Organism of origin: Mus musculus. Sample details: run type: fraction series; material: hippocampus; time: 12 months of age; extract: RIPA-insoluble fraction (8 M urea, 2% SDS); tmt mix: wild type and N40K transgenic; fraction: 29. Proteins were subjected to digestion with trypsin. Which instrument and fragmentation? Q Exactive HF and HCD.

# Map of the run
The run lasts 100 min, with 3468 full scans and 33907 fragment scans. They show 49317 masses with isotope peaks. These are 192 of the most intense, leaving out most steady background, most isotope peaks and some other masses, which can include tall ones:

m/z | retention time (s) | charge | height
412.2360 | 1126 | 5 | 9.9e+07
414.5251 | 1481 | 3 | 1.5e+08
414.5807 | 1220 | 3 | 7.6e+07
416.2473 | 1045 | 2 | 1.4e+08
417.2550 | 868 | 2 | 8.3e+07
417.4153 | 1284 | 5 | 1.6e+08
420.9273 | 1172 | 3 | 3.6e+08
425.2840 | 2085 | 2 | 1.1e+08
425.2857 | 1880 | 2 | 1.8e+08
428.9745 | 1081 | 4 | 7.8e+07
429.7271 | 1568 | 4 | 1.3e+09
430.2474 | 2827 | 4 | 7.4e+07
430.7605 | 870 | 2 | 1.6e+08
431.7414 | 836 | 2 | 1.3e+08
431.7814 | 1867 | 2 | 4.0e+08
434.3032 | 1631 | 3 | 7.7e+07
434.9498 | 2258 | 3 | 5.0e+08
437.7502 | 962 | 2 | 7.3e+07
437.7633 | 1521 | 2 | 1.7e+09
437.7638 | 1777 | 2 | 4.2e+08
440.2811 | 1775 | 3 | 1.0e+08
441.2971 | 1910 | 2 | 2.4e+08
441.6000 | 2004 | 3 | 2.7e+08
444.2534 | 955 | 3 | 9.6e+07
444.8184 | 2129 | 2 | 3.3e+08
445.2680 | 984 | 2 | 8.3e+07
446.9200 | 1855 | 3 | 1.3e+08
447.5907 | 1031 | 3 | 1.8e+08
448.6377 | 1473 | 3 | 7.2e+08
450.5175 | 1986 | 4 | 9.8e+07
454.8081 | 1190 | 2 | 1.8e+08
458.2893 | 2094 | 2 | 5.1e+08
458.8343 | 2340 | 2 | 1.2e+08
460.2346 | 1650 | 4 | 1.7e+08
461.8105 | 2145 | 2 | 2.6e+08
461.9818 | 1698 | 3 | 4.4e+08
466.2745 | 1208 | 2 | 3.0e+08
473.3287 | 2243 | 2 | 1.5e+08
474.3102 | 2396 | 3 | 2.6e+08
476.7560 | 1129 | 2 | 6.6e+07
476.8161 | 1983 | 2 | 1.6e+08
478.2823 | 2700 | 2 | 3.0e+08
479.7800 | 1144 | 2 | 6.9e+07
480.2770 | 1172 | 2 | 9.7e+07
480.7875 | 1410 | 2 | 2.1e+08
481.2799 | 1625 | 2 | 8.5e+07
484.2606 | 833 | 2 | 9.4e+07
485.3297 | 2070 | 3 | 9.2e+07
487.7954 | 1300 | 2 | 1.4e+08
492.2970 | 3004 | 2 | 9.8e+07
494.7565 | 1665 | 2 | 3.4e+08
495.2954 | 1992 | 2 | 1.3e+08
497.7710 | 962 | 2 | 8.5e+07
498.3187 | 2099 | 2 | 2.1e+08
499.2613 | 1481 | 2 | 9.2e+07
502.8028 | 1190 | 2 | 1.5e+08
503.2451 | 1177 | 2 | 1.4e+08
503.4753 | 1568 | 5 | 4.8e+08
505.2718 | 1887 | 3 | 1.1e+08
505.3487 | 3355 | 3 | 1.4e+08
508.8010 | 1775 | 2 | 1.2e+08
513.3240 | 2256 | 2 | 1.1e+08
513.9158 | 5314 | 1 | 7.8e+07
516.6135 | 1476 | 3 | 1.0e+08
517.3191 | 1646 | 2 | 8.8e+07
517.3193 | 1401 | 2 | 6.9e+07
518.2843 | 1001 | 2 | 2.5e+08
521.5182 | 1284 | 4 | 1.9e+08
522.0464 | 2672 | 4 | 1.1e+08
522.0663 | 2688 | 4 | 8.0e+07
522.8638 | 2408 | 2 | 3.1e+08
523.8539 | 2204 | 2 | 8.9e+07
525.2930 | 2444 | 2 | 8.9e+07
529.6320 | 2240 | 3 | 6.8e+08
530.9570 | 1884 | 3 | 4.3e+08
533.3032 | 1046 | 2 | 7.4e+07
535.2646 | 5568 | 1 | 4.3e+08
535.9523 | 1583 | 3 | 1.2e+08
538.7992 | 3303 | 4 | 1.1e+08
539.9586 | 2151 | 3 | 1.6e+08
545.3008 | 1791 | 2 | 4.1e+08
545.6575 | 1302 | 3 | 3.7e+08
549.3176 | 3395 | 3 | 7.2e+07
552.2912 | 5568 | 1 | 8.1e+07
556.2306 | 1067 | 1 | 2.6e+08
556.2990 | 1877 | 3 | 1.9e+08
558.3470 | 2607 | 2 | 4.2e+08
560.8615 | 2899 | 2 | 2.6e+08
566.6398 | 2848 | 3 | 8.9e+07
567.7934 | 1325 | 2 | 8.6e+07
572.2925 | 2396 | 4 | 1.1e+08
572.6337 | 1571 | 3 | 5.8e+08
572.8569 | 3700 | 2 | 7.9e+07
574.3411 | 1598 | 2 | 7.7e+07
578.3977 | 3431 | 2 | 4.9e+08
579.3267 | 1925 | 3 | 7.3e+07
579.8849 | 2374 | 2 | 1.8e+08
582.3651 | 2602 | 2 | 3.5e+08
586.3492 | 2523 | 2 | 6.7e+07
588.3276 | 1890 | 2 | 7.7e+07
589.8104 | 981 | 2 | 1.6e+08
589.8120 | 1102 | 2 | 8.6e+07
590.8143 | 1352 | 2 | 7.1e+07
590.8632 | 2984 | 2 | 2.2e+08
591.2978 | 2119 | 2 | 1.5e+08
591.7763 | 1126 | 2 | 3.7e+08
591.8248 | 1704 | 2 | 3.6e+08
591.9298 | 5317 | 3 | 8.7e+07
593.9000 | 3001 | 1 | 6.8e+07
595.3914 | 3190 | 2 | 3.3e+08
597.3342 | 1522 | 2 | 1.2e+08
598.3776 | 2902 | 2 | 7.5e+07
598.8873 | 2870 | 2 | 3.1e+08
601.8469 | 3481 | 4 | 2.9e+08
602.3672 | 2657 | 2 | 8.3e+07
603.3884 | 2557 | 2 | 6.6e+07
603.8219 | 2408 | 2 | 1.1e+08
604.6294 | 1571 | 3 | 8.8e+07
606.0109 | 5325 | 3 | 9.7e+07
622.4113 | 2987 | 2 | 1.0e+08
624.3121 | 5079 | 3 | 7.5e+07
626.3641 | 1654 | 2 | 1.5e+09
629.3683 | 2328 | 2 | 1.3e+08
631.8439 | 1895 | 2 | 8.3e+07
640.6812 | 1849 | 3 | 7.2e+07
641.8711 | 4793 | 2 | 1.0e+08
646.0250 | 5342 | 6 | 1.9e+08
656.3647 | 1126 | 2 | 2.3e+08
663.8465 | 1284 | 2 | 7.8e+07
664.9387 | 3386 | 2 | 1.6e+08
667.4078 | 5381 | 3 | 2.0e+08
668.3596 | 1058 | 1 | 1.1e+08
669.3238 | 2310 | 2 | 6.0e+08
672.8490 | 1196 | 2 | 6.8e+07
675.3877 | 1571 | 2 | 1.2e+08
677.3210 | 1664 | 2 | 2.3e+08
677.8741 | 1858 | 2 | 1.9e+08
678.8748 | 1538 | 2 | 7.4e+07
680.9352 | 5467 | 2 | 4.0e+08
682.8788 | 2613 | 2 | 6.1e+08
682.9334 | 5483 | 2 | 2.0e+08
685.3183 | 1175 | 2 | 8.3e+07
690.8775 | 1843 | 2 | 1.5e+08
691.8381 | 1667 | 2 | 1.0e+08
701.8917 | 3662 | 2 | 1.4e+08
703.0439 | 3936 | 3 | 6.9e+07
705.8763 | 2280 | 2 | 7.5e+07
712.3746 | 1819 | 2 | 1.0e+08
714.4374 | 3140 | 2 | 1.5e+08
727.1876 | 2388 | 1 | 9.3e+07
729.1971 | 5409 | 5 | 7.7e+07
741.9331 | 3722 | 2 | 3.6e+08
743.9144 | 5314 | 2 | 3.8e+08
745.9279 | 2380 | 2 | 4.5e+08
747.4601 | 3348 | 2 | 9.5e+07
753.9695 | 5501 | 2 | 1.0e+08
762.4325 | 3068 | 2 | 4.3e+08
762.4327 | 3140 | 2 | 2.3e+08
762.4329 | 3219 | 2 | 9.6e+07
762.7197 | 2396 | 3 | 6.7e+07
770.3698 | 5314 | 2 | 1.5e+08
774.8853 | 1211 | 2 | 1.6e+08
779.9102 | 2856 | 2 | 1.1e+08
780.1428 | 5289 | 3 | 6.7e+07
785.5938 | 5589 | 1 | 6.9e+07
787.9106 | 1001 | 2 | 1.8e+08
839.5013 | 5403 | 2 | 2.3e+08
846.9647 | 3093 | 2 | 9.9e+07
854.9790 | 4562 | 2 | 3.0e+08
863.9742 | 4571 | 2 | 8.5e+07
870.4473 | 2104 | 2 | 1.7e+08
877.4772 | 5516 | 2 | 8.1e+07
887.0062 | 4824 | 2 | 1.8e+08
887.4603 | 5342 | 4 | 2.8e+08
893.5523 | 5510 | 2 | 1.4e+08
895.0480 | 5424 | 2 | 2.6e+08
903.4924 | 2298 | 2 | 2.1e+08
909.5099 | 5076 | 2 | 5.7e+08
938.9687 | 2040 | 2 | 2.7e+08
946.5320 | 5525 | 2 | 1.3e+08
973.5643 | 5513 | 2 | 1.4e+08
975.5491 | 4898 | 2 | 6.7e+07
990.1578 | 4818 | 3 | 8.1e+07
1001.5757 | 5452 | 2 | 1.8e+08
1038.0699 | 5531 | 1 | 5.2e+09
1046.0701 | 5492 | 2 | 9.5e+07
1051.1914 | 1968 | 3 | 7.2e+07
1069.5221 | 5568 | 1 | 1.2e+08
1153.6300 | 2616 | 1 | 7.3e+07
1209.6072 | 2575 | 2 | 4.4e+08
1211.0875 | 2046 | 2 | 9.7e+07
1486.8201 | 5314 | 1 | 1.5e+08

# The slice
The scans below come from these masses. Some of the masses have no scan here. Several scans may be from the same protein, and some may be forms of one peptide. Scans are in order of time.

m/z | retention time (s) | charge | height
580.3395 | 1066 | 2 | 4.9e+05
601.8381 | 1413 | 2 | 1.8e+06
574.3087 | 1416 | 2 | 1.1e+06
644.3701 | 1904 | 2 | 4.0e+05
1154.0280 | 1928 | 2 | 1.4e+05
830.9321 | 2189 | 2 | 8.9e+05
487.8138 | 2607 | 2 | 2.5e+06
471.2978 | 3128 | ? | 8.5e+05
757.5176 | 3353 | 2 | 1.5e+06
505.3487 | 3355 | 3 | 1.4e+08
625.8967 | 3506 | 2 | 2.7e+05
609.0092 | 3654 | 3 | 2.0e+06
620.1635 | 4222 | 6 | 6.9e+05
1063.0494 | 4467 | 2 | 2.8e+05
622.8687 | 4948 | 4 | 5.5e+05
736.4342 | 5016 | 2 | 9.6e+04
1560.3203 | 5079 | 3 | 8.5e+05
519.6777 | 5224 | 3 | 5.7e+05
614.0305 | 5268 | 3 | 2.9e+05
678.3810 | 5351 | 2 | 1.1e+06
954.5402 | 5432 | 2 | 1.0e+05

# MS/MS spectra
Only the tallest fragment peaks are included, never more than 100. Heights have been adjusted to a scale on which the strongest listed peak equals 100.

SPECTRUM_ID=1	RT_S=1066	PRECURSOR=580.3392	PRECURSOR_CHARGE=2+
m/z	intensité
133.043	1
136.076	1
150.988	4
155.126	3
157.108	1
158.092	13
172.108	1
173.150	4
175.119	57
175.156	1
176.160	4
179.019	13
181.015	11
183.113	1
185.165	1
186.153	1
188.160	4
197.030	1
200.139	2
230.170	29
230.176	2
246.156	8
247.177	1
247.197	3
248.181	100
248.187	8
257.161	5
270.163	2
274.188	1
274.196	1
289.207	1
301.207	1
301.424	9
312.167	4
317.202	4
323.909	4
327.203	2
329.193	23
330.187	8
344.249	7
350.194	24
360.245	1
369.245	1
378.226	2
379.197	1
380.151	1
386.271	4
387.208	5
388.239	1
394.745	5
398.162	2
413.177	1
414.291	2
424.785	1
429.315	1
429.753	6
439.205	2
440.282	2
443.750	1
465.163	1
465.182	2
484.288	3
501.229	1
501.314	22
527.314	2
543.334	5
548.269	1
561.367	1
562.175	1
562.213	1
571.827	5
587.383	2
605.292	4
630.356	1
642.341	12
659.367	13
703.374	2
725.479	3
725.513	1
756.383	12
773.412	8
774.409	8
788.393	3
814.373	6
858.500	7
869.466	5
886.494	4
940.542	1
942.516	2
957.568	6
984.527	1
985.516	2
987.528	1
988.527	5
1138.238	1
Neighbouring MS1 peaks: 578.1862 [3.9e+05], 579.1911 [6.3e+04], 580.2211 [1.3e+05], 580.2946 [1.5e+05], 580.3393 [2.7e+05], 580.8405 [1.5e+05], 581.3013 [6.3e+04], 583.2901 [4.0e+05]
ID: (+229.16)-RASDNLVR (confident)
Protein: Talin 2 (Tln2, A0A1L1SQ51)
Identified fragments: 175.12 = y1+ | 230.17 = cleaved tag | 501.31 = y4+ | 659.37 = b4+ | 158.09 = y1-NH3+ | 642.34 = b4-NH3+ | 756.38 = b5-NH3+ | 774.41 = y7+ | 330.19 = b4++ | 773.41 = b5+ | 858.50 = a6+ | 387.21 = b5++ | 257.16 = y2-NH3+ | 571.83 = parent-NH3++ | 869.47 = b6-NH3+ | 886.49 = b6+ | 386.27 = b1+ | 484.29 = y4-NH3+ | 703.37 = y6+ | 440.28 = b2-NH3+ | 527.31 = b3-NH3+ | 327.20 = int. NLV | 429.32 = a2+ | 157.11 = y1-H2O+ | 274.19 = y2+ | 443.75 = b6++ | 379.20 = y7-NH3++

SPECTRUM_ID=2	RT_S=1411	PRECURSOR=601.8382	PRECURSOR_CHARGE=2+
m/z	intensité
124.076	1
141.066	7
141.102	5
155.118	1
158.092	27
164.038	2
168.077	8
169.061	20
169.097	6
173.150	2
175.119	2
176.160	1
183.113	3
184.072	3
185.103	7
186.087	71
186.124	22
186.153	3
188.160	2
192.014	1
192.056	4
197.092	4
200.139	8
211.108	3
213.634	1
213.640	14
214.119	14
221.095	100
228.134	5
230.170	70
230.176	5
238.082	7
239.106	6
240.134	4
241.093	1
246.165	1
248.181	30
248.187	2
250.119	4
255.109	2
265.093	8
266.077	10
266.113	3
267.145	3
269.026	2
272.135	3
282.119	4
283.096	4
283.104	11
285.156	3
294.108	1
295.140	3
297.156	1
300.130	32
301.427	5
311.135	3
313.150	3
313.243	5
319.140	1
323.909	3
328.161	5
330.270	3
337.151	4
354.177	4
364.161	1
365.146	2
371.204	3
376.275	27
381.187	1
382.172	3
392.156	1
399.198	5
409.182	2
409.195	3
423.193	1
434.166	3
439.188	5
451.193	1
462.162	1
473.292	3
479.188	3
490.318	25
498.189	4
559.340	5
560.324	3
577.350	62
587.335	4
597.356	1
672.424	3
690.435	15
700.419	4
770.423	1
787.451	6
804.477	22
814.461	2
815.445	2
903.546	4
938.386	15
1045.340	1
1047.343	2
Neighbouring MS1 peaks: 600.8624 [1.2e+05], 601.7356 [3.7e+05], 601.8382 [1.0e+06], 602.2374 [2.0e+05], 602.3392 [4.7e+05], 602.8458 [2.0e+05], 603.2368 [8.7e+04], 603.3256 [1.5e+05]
ID: NANVNLSNK(+229.16) (confident)
Protein: 480-kDa ankyrinG (Ank3, W6PPR4)
Identified fragments: 186.09 = b2+ | 230.17 = cleaved tag | 577.35 = y3+ | 300.13 = b3+ | 376.28 = y1+ | 158.09 = a2+ | 490.32 = y2+ | 804.48 = y5+ | 186.12 = int. NV-CO | 169.06 = b2-NH3+ | 690.44 = y4+ | 214.12 = int. NV | 283.10 = b3-NH3+ | 200.14 = int. NL-CO | 168.08 = b2-H2O+ | 787.45 = y5-NH3+ | 399.20 = b4+ | 328.16 = int. NVN | 228.13 = int. NL | 559.34 = y3-H2O+ | 282.12 = b3-H2O+ | 903.55 = y6+ | 272.14 = a3+ | 473.29 = y2-NH3+ | 382.17 = b4-NH3+ | 285.16 = int. ANV | 672.42 = y4-H2O+ | 560.32 = y3-NH3+ | 371.20 = a4+ | 381.19 = b4-H2O+

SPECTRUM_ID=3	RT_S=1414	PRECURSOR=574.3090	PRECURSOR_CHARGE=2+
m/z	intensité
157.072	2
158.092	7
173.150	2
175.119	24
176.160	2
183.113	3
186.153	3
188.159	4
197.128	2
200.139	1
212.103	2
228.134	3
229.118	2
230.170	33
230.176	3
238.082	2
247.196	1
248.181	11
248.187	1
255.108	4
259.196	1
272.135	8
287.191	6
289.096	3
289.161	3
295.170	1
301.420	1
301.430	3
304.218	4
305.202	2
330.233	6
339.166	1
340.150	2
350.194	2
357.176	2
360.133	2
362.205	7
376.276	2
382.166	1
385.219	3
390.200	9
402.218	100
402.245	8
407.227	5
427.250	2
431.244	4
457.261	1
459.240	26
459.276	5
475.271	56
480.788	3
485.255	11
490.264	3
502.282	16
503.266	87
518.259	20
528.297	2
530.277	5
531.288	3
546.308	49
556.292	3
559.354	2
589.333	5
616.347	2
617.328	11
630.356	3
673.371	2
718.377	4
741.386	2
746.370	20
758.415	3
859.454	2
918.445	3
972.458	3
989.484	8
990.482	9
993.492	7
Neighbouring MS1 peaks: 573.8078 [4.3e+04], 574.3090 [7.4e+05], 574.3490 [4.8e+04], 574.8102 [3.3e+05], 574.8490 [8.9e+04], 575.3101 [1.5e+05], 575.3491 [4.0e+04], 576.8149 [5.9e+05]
ID: (+229.16)-C(+57.02)QVELNR (confident)
Protein: Large ribosomal subunit protein bL20m (Mrpl20, Q9CQL4)
Identified fragments: 230.17 = cleaved tag | 175.12 = y1+ | 746.37 = b4+ | 518.26 = b2+ | 617.33 = b3+ | 390.20 = b1+ | 402.25 = y3+ | 272.14 = y2-NH3+ | 158.09 = y1-NH3+ | 362.21 = a1+ | 589.33 = a3+ | 718.38 = a4+ | 758.42 = y6+ | 490.26 = a2+ | 289.16 = y2+ | 385.22 = y3-NH3+ | 531.29 = y4+ | 630.36 = y5+ | 357.18 = int. QVE | 859.45 = b5+ | 741.39 = y6-NH3+ | 339.17 = int. QVE-H2O

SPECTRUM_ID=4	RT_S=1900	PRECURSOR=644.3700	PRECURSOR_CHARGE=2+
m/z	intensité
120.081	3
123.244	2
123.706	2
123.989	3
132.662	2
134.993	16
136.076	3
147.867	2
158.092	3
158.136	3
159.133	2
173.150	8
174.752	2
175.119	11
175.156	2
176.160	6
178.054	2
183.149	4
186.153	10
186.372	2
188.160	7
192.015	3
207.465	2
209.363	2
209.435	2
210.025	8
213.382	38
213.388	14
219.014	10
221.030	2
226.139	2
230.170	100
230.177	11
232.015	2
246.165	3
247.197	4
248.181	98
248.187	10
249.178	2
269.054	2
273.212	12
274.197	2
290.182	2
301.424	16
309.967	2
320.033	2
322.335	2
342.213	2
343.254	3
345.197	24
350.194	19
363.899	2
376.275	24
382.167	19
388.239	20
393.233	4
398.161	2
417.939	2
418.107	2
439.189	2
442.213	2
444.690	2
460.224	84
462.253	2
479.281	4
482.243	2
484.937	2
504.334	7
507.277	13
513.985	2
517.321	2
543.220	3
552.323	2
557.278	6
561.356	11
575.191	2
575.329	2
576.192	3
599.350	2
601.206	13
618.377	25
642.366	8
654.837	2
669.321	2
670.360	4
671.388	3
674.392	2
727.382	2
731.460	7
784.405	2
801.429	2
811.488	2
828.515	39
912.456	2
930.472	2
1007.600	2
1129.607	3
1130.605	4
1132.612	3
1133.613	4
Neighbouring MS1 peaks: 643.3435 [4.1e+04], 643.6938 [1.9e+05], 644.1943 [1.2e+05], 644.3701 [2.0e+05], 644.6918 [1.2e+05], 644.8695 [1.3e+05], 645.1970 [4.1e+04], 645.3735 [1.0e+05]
ID: (+229.16)-DDPLGGQK(+229.16) (confident)
Protein: Cadherin-10 (Cdh10, P70408)
Identified fragments: 230.17 = cleaved tag | 460.22 = b2+ | 828.52 = y6+ | 618.38 = y4+ | 376.28 = y1+ | 345.20 = b1+ | 561.36 = y3+ | 642.37 = a4+ | 504.33 = y2+ | 731.46 = y5+ | 557.28 = b3+ | 670.36 = b4+ | 784.41 = b6+ | 727.38 = b5+ | 912.46 = b7+ | 811.49 = y6-NH3+ | 442.21 = b2-H2O+

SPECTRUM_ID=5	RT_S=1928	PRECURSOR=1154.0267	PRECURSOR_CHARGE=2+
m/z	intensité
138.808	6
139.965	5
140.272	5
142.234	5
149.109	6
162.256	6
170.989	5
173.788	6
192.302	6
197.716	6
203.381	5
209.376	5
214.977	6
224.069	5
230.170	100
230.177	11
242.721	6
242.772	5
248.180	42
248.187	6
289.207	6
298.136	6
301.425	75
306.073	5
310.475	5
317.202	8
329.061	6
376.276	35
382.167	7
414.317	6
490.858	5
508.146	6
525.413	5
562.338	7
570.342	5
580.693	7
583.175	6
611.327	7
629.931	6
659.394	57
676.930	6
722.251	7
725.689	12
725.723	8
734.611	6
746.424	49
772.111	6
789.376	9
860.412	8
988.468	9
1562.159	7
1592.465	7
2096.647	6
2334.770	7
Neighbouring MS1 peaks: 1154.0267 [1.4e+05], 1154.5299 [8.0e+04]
ID: (+229.16)-SM(+15.99)C(+57.02)QTAQSFC(+57.02)DSPGEK(+229.16) (fairly confident)
Protein: Vacuolar protein sorting-associated protein 51 homolog (Vps51, Q3UVL4)
Identified fragments: 230.17 = cleaved tag | 659.39 = y4+ | 746.42 = y5+ | 376.28 = y1+ | 988.47 = b7-CH4SO+ | 789.38 = b5-CH4SO+ | 317.20 = b1+ | 860.41 = b6-CH4SO+ | 562.34 = y3+ | 289.21 = a1+

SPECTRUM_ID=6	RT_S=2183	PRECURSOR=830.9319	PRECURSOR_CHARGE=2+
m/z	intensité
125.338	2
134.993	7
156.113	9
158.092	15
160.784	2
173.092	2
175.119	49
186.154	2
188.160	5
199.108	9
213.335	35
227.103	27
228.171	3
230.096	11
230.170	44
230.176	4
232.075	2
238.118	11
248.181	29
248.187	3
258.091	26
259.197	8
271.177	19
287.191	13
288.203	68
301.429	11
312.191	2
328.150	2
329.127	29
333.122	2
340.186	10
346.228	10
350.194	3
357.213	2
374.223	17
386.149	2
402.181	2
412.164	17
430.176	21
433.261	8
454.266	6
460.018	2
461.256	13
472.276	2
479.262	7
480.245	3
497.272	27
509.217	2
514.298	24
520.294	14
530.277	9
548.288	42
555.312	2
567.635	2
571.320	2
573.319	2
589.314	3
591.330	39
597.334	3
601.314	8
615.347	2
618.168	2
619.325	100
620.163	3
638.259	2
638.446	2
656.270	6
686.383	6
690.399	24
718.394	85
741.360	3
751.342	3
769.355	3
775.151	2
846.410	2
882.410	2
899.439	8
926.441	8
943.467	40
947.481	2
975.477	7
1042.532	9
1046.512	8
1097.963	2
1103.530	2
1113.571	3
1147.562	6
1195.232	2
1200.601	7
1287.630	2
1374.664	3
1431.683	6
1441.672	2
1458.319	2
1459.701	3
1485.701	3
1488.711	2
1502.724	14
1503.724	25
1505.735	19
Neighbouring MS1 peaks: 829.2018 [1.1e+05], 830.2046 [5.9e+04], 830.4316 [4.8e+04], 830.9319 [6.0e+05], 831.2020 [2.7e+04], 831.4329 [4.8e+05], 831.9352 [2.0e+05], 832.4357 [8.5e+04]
ID: (+229.16)-GSSSAVPC(+57.02)ATPELR (confident)
Protein: Reticulon-4 receptor-like 1 (Rtn4rl1, Q8K0S5)
Identified fragments: 619.33 = b5+ | 718.39 = b6+ | 288.20 = y2+ | 175.12 = y1+ | 230.17 = cleaved tag | 548.29 = b4+ | 943.47 = y8+ | 591.33 = a5+ | 329.13 = int. PC(+57.02)A | 227.10 = int. PE | 497.27 = y4-NH3+ | 258.09 = int. PC(+57.02) | 514.30 = y4+ | 690.40 = a6+ | 430.18 = int. PC(+57.02)AT | 271.18 = y2-NH3+ | 374.22 = b2+ | 158.09 = y1-NH3+ | 520.29 = a4+ | 287.19 = b1+ | 461.26 = b3+ | 230.10 = int. PC(+57.02)-CO | 346.23 = a2+ | 340.19 = int. PEL | 1042.53 = y9+ | 199.11 = int. TP | 530.28 = b4-H2O+ | 259.20 = a1+ | 926.44 = y8-NH3+ | 1046.51 = b9+ | 601.31 = b5-H2O+ | 433.26 = a3+ | 1200.60 = y11+ | 975.48 = b8+ | 686.38 = y6+ | 1147.56 = b10+ | 656.27 = int. PC(+57.02)ATPE | 1113.57 = y10+ | 1374.66 = y13+ | 597.33 = y5-H2O+ | 947.48 = a8+ | 328.15 = int. TPE | 232.08 = int. C(+57.02)A | 615.35 = y5+ | 846.41 = y7+ | 333.12 = int. C(+57.02)AT | 1287.63 = y12+ | 173.09 = int. AT

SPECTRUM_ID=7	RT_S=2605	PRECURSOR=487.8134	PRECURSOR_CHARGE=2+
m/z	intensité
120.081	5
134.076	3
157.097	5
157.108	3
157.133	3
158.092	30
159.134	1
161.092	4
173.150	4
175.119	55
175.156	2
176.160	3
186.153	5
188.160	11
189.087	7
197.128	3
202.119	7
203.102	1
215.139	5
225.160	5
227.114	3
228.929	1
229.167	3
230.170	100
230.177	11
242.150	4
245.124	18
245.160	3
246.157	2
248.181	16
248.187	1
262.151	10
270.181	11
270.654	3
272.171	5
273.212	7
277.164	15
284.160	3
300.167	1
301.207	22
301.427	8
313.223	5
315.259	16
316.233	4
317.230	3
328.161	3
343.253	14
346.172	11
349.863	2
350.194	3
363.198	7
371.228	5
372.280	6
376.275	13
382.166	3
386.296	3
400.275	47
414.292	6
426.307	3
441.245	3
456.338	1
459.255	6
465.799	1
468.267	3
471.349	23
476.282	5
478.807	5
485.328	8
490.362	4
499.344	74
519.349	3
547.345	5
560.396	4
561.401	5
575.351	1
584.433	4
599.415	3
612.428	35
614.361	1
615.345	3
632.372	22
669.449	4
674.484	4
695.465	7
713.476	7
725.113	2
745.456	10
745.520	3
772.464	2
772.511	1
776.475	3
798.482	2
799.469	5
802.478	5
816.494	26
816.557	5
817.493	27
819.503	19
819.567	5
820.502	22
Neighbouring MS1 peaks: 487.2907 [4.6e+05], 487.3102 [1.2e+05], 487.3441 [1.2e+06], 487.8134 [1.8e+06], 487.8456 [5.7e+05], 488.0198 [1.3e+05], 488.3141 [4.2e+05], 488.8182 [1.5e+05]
ID: (+229.16)-LGVLTSR (fairly confident) / (+229.16)-LGVITSR (doubtful)
These differ only by I and L, which have the same mass.
Protein: DDB1- and CUL4-associated factor 13 (Dcaf13, Q6PAC3) (or a close relative)
Identified fragments, assuming the first: 230.17 = cleaved tag | 499.34 = b3+ | 175.12 = y1+ | 400.28 = b2+ | 612.43 = b4+ | 158.09 = y1-NH3+ | 471.35 = a3+ | 632.37 = y6+ | 245.12 = y2-NH3+ | 315.26 = a1+ | 343.25 = b1+ | 346.17 = y3-NH3+ | 270.18 = int. GVL | 262.15 = y2+ | 695.47 = b5-H2O+ | 189.09 = int. TS | 363.20 = y3+ | 713.48 = b5+ | 372.28 = a2+ | 459.26 = y4-NH3+ | 215.14 = int. LT | 157.10 = int. GV | 371.23 = int. GVLT | 478.81 = parent-H2O++ | 476.28 = y4+ | 584.43 = a4+ | 161.09 = int. TS-CO | 197.13 = int. LT-H2O | 157.11 = y1-H2O+ | 615.35 = y6-NH3+ | 614.36 = y6-H2O+ | 575.35 = y5+

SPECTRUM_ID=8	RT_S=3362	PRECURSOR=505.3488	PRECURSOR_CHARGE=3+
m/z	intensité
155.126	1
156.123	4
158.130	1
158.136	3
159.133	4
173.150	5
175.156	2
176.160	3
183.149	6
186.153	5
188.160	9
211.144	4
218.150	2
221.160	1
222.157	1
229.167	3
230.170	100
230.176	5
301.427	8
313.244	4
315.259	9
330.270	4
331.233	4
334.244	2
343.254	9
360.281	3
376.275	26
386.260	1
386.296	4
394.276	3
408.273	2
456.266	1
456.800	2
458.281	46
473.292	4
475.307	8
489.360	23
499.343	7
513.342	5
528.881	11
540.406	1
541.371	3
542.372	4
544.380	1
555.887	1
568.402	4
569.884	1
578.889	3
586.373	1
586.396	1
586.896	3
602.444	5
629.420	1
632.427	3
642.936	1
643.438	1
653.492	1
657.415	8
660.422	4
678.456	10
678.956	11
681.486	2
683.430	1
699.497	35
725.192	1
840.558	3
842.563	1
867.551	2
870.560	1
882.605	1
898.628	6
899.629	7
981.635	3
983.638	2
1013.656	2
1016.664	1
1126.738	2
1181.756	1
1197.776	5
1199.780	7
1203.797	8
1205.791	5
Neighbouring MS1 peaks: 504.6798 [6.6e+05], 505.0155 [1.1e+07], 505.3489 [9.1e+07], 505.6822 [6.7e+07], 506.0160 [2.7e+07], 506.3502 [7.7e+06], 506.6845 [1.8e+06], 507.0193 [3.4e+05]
ID: (+229.16)-IDK(+229.16)PILK(+229.16) (confident)
Protein: Large ribosomal subunit protein uL2 (Rpl8, P62918)
Identified fragments: 230.17 = cleaved tag | 458.28 = b2+ | 699.50 = y4+ | 376.28 = y1+ | 489.36 = y2+ | 528.88 = y5++ | 343.25 = b1+ | 315.26 = a1+ | 499.34 = parent-H2O+++ | 513.34 = b5++ | 602.44 = y3+ | 568.40 = int. K(+229.16)PI | 408.27 = b3++ | 456.80 = b4++ | 681.49 = y4-H2O+ | 586.40 = y6++ | 569.88 = b6++ | 683.43 = int. DK(+229.16)PI

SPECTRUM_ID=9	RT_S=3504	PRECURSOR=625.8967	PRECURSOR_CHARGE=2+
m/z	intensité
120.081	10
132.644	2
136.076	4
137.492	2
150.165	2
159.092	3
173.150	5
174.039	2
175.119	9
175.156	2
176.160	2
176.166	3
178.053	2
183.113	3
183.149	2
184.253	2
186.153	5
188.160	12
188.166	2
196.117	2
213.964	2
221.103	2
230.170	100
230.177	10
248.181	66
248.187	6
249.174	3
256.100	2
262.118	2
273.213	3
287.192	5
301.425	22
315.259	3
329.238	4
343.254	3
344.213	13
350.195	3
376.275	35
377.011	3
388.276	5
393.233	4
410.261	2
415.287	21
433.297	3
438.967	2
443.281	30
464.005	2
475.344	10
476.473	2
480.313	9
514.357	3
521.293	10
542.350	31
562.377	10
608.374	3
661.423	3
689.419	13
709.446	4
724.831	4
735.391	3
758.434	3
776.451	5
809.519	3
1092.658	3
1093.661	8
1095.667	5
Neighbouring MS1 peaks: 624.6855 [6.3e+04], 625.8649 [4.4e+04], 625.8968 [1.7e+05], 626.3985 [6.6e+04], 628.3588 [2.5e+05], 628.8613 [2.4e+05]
ID: (+229.16)-GGVVFSVK(+229.16) (confident)
Protein: ESF1 homolog (Esf1, Q3V1V3)
Identified fragments: 230.17 = cleaved tag | 376.28 = y1+ | 542.35 = b4+ | 443.28 = b3+ | 415.29 = a3+ | 689.42 = b5+ | 344.21 = b2+ | 120.08 = Imm-F | 562.38 = y3+ | 475.34 = y2+ | 776.45 = b6+ | 287.19 = b1+ | 709.45 = y4+ | 661.42 = a5+ | 514.36 = a4+ | 758.43 = b6-H2O+

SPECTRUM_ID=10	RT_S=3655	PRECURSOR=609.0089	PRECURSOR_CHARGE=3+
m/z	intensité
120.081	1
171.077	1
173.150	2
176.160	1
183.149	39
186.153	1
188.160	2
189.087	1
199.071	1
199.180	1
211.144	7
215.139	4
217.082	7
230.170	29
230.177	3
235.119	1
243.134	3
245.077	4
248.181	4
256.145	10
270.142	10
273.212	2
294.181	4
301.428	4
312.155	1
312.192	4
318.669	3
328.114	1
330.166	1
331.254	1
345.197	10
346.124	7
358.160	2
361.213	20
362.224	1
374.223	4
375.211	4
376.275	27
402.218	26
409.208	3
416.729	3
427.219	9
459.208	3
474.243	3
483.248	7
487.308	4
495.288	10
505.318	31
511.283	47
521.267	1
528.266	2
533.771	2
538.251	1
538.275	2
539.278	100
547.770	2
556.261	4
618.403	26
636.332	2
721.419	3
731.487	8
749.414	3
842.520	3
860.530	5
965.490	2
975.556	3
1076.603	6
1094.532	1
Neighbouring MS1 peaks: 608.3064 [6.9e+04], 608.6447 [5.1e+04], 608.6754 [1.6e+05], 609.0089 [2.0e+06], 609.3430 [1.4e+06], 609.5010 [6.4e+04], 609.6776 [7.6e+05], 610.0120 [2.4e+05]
ID: (+229.16)-DGHPITDELLEK(+229.16) (confident)
Protein: Neurolysin, mitochondrial (Nln, Q91YP2)
Identified fragments: 539.28 = b3+ | 511.28 = a3+ | 183.15 = int. PI-CO | 505.32 = y2+ | 230.17 = cleaved tag | 376.28 = y1+ | 402.22 = b2+ | 618.40 = y3+ | 345.20 = b1+ | 270.14 = b3++ | 427.22 = int. PITD | 731.49 = y4+ | 483.25 = b7++ | 211.14 = int. PI | 217.08 = int. TD | 346.12 = int. TDE | 1076.60 = y7+ | 860.53 = y5+ | 245.08 = int. DE | 312.19 = int. PIT | 556.26 = int. PITDE | 487.31 = y2-H2O+ | 375.21 = b5++ | 294.18 = int. PIT-H2O | 374.22 = a2+ | 215.14 = int. IT | 318.67 = b4++ | 842.52 = y5-H2O+ | 721.42 = a5+ | 749.41 = b5+ | 975.56 = y6+ | 416.73 = b6-H2O++ | 474.24 = b7-H2O++ | 459.21 = int. ITDE | 243.13 = int. EL | 636.33 = b4+ | 965.49 = b7+ | 547.77 = b8++ | 358.16 = int. DEL | 312.16 = int. ITD-H2O | 1094.53 = b8+ | 328.11 = int. TDE-H2O | 189.09 = int. TD-CO | 521.27 = b3-H2O+ | 199.07 = int. TD-H2O | 330.17 = int. ITD | 235.12 = int. HP

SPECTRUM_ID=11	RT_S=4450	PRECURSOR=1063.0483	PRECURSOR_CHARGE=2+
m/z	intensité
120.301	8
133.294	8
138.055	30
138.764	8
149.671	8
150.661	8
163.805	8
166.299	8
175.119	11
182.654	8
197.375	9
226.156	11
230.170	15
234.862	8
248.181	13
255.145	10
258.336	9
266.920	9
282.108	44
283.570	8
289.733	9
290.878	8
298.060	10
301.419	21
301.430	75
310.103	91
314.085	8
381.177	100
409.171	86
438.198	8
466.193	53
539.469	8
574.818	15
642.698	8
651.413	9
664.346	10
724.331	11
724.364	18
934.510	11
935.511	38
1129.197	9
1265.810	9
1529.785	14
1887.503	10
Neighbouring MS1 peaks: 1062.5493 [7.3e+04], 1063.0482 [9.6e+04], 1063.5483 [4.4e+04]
ID: no peptide assigned

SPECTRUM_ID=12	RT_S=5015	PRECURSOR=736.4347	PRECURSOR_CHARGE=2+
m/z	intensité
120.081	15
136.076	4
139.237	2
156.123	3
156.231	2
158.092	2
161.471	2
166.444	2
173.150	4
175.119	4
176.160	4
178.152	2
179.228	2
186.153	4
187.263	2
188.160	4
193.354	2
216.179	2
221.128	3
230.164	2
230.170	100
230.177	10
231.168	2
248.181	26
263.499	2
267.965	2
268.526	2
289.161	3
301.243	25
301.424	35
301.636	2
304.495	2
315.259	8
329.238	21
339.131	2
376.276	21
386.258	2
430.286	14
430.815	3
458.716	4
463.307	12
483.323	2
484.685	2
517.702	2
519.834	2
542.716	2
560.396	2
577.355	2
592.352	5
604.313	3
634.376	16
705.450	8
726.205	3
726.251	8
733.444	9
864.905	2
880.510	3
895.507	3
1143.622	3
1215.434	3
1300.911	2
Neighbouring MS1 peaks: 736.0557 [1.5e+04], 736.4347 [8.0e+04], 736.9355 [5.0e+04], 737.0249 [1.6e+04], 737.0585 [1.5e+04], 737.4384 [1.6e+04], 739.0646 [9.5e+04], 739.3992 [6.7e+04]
ID: (+229.16)-VTFGVFESK(+229.16) (confident)
Protein: Nibrin (Nbn, Q9R207)
Identified fragments: 230.17 = cleaved tag | 301.24 = a1+ | 329.24 = b1+ | 376.28 = y1+ | 634.38 = b4+ | 120.08 = Imm-F | 430.29 = b2+ | 463.31 = y2+ | 733.44 = b5+ | 705.45 = a5+ | 592.35 = y3+ | 880.51 = b6+ | 895.51 = y6+ | 1143.62 = y8+ | 577.36 = b3+

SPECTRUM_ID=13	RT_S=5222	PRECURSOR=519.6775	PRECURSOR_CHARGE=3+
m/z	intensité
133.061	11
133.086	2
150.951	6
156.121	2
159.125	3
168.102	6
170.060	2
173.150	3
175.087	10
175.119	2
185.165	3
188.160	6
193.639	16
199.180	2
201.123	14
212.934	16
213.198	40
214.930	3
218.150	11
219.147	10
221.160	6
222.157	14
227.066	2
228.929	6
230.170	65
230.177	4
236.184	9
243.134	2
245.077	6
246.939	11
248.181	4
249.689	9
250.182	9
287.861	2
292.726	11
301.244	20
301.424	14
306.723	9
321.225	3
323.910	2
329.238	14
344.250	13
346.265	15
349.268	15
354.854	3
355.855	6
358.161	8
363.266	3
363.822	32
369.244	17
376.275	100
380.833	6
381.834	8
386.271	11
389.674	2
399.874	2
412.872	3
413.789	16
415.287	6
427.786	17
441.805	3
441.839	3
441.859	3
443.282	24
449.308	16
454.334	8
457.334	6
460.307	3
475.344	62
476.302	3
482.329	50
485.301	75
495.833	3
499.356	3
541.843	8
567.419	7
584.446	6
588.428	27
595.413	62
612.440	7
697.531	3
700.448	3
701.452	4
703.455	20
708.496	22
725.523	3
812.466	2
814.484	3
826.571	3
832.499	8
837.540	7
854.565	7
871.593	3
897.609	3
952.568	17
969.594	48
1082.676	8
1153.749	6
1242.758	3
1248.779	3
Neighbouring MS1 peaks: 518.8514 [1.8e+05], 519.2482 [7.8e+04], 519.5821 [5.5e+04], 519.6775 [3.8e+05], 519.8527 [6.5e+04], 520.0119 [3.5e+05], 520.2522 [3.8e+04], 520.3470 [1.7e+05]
ID: (+229.16)-RLLLEDLVK(+229.16) (confident)
Protein: Acetyl-CoA carboxylase 1 (Acaca, Q5SWU9)
Identified fragments: 376.28 = y1+ | 485.30 = b6++ | 230.17 = cleaved tag | 595.41 = b3-NH3+ | 475.34 = y2+ | 482.33 = b2-NH3+ | 969.59 = b6+ | 588.43 = y3+ | 708.50 = b4-NH3+ | 703.46 = y4+ | 427.79 = b5++ | 952.57 = b6-NH3+ | 193.64 = b1++ | 386.27 = b1+ | 250.18 = b2++ | 306.72 = b3++ | 1082.68 = b7+ | 832.50 = y5+ | 541.84 = b7++ | 358.16 = int. LED | 612.44 = b3+ | 854.57 = b5+ | 837.54 = b5-NH3+ | 1153.75 = y8-H2O+ | 584.45 = a3+ | 245.08 = int. ED | 457.33 = y2-H2O+ | 826.57 = a5+ | 725.52 = b4+ | 697.53 = a4+ | 814.48 = y5-H2O+ | 363.27 = b4++ | 499.36 = b2+ | 227.07 = int. ED-H2O | 243.13 = int. LE

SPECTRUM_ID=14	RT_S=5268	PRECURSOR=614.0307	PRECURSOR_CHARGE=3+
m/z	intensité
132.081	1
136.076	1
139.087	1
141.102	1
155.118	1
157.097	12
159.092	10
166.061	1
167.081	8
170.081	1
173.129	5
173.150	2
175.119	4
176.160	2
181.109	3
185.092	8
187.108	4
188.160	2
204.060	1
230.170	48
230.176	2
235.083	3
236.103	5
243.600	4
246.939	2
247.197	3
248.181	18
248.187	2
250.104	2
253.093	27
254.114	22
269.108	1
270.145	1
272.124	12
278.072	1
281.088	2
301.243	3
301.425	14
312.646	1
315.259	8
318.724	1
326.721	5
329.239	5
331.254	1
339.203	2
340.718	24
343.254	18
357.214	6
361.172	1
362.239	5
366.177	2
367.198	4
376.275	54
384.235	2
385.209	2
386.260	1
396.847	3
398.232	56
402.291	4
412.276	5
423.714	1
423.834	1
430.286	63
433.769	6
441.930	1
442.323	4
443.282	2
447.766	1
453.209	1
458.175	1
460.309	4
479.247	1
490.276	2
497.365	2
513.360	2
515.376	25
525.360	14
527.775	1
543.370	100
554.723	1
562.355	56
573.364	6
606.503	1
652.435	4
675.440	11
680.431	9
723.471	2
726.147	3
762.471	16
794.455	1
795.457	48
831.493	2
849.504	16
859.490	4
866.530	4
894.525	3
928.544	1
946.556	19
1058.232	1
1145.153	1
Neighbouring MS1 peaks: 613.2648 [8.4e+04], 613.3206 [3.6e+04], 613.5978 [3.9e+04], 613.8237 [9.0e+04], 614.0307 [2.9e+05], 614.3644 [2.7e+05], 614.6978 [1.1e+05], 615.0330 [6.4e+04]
ID: (+229.16)-LSIHDVPSSLWK(+229.16) (confident)
Protein: Netrin receptor UNC5A (Unc5a, Q8K1S4)
Identified fragments: 543.37 = b3+ | 430.29 = b2+ | 398.23 = b5++ | 562.36 = y2+ | 376.28 = y1+ | 230.17 = cleaved tag | 795.46 = b5+ | 253.09 = int. HD | 515.38 = a3+ | 340.72 = b4++ | 254.11 = int. PSS-H2O | 946.56 = y6+ | 343.25 = b1+ | 762.47 = y4+ | 849.50 = y5+ | 525.36 = b3-H2O+ | 157.10 = int. PS-CO | 272.12 = int. PSS | 675.44 = y3+ | 159.09 = Imm-W | 680.43 = b4+ | 185.09 = int. PS | 167.08 = int. PS-H2O | 315.26 = a1+ | 412.28 = b2-H2O+ | 652.44 = a4+ | 402.29 = a2+ | 866.53 = a6+ | 894.53 = b6+ | 385.21 = int. PSSL | 831.49 = y5-H2O+ | 366.18 = int. IHD | 453.21 = int. SIHD | 447.77 = b6++ | 928.54 = y6-H2O+

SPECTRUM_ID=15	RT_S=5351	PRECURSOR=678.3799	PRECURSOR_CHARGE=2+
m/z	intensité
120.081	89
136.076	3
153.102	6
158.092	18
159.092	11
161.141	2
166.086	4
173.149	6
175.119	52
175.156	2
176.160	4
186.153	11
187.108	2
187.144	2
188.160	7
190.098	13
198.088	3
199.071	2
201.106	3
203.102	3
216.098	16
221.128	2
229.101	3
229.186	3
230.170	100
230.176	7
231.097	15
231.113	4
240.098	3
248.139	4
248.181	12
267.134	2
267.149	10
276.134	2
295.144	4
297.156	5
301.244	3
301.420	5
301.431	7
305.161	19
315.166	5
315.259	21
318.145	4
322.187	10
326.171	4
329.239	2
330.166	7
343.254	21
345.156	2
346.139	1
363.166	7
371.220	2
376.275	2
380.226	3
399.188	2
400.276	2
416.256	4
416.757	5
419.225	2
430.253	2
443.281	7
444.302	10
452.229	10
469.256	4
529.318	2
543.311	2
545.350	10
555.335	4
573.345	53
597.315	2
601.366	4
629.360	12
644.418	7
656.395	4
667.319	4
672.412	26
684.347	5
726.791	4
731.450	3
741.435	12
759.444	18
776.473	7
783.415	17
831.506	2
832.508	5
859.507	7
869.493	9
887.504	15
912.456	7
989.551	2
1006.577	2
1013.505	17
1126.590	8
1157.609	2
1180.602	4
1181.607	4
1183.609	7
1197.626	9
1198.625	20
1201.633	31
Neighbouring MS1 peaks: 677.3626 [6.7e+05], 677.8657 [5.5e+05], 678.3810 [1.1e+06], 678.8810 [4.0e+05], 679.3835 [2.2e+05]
ID: (+229.16)-LTEVSQFFR (confident)
Protein: 480-kDa ankyrinG (Ank3, W6PPR4)
Identified fragments: 230.17 = cleaved tag | 120.08 = Imm-F | 573.35 = b3+ | 175.12 = y1+ | 672.41 = b4+ | 343.25 = b1+ | 315.26 = a1+ | 305.16 = y2-NH3+ | 759.44 = b5+ | 158.09 = y1-NH3+ | 783.42 = y6+ | 1013.51 = y8+ | 216.10 = int. SQ | 887.50 = b6+ | 231.10 = int. TE | 741.44 = b5-H2O+ | 444.30 = b2+ | 267.15 = int. FF-CO | 452.23 = y3-NH3+ | 322.19 = y2+ | 545.35 = a3+ | 869.49 = b6-H2O+ | 330.17 = int. TEV | 363.17 = int. SQF | 644.42 = a4+ | 859.51 = a6+ | 912.46 = y7+ | 684.35 = y5+ | 315.17 = int. VSQ | 297.16 = int. VSQ-H2O | 469.26 = y3+ | 295.14 = int. FF | 248.14 = int. QF-CO | 555.34 = b3-H2O+ | 667.32 = y5-NH3+ | 731.45 = a5+ | 203.10 = int. TE-CO | 198.09 = int. SQ-H2O | 345.16 = int. SQF-H2O | 597.32 = y4+ | 187.11 = int. VS | 276.13 = int. QF

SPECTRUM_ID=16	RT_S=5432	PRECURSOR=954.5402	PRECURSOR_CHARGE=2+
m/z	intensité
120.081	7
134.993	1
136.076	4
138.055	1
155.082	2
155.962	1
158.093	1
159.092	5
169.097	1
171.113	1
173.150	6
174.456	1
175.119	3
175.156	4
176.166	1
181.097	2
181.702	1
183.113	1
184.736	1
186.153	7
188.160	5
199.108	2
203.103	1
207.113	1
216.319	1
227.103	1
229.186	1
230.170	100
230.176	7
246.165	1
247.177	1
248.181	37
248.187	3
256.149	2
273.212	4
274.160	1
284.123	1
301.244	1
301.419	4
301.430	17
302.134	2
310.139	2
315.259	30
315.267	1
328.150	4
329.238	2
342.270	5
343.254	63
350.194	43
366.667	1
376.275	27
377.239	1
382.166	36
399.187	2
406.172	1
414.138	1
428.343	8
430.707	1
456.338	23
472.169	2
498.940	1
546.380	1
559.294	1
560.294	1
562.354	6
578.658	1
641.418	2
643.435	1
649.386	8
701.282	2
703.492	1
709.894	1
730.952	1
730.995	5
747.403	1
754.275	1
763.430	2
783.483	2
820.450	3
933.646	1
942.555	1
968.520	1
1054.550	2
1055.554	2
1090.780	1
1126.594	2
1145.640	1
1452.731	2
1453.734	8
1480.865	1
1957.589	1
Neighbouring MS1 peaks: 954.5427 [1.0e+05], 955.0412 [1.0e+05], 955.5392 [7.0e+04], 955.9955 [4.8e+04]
ID: (+229.16)-LLPTEASFGNSWK(+229.16) (confident)
Protein: Kielin/chordin-like protein (Kcp, Q3U492)
Identified fragments: 230.17 = cleaved tag | 343.25 = b1+ | 315.26 = a1+ | 376.28 = y1+ | 456.34 = b2+ | 649.39 = y3+ | 428.34 = a2+ | 120.08 = Imm-F | 562.35 = y2+ | 159.09 = Imm-W | 328.15 = int. PTE | 820.45 = y5+ | 399.19 = int. PTEA | 783.48 = b5+ | 310.14 = int. PTE-H2O | 1452.73 = y11+ | 763.43 = y4+ | 302.13 = int. TEA | 1054.55 = y7+ | 1145.64 = b9+ | 284.12 = int. TEA-H2O | 406.17 = int. SFGN

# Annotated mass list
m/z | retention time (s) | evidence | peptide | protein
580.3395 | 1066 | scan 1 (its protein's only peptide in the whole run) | (+229.16)-RASDNLVR | Tln2 (rests on one peptide)
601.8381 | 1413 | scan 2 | NANVNLSNK(+229.16) | Ank3
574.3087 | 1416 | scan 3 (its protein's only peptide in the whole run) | (+229.16)-C(+57.02)QVELNR | Mrpl20 (rests on one peptide)
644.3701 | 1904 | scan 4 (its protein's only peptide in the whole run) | (+229.16)-DDPLGGQK(+229.16) | Cdh10 (rests on one peptide)
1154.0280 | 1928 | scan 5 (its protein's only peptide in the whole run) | (+229.16)-SM(+15.99)C(+57.02)QTAQSFC(+57.02)DSPGEK(+229.16) | Vps51 (rests on one peptide)
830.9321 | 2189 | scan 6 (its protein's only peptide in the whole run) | (+229.16)-GSSSAVPC(+57.02)ATPELR | Rtn4rl1 (rests on one peptide)
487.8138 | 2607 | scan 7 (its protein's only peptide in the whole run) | (+229.16)-LGVLTSR | Dcaf13 (or a close relative) (rests on one peptide)
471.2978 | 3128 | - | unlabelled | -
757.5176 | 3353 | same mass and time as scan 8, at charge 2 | (+229.16)-IDK(+229.16)PILK(+229.16) | Rpl8
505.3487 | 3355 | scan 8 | (+229.16)-IDK(+229.16)PILK(+229.16) | Rpl8
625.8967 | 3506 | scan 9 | (+229.16)-GGVVFSVK(+229.16) | Esf1
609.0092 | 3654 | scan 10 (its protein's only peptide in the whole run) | (+229.16)-DGHPITDELLEK(+229.16) | Nln (rests on one peptide)
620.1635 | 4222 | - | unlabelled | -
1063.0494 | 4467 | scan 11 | unlabelled | -
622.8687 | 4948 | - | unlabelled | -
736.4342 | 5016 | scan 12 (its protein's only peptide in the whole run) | (+229.16)-VTFGVFESK(+229.16) | Nbn (rests on one peptide)
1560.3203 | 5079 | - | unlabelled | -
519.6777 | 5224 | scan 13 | (+229.16)-RLLLEDLVK(+229.16) | Acaca
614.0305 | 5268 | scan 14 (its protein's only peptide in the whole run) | (+229.16)-LSIHDVPSSLWK(+229.16) | Unc5a (rests on one peptide)
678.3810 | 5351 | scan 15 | (+229.16)-LTEVSQFFR | Ank3
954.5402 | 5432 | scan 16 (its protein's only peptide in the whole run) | (+229.16)-LLPTEASFGNSWK(+229.16) | Kcp (rests on one peptide)

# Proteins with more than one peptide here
- Scans 2 and 15: 2 peptides of 480-kDa ankyrinG (Ank3, W6PPR4). These scans cover residues 687-695 and 2578-2586 of its 4332 residues.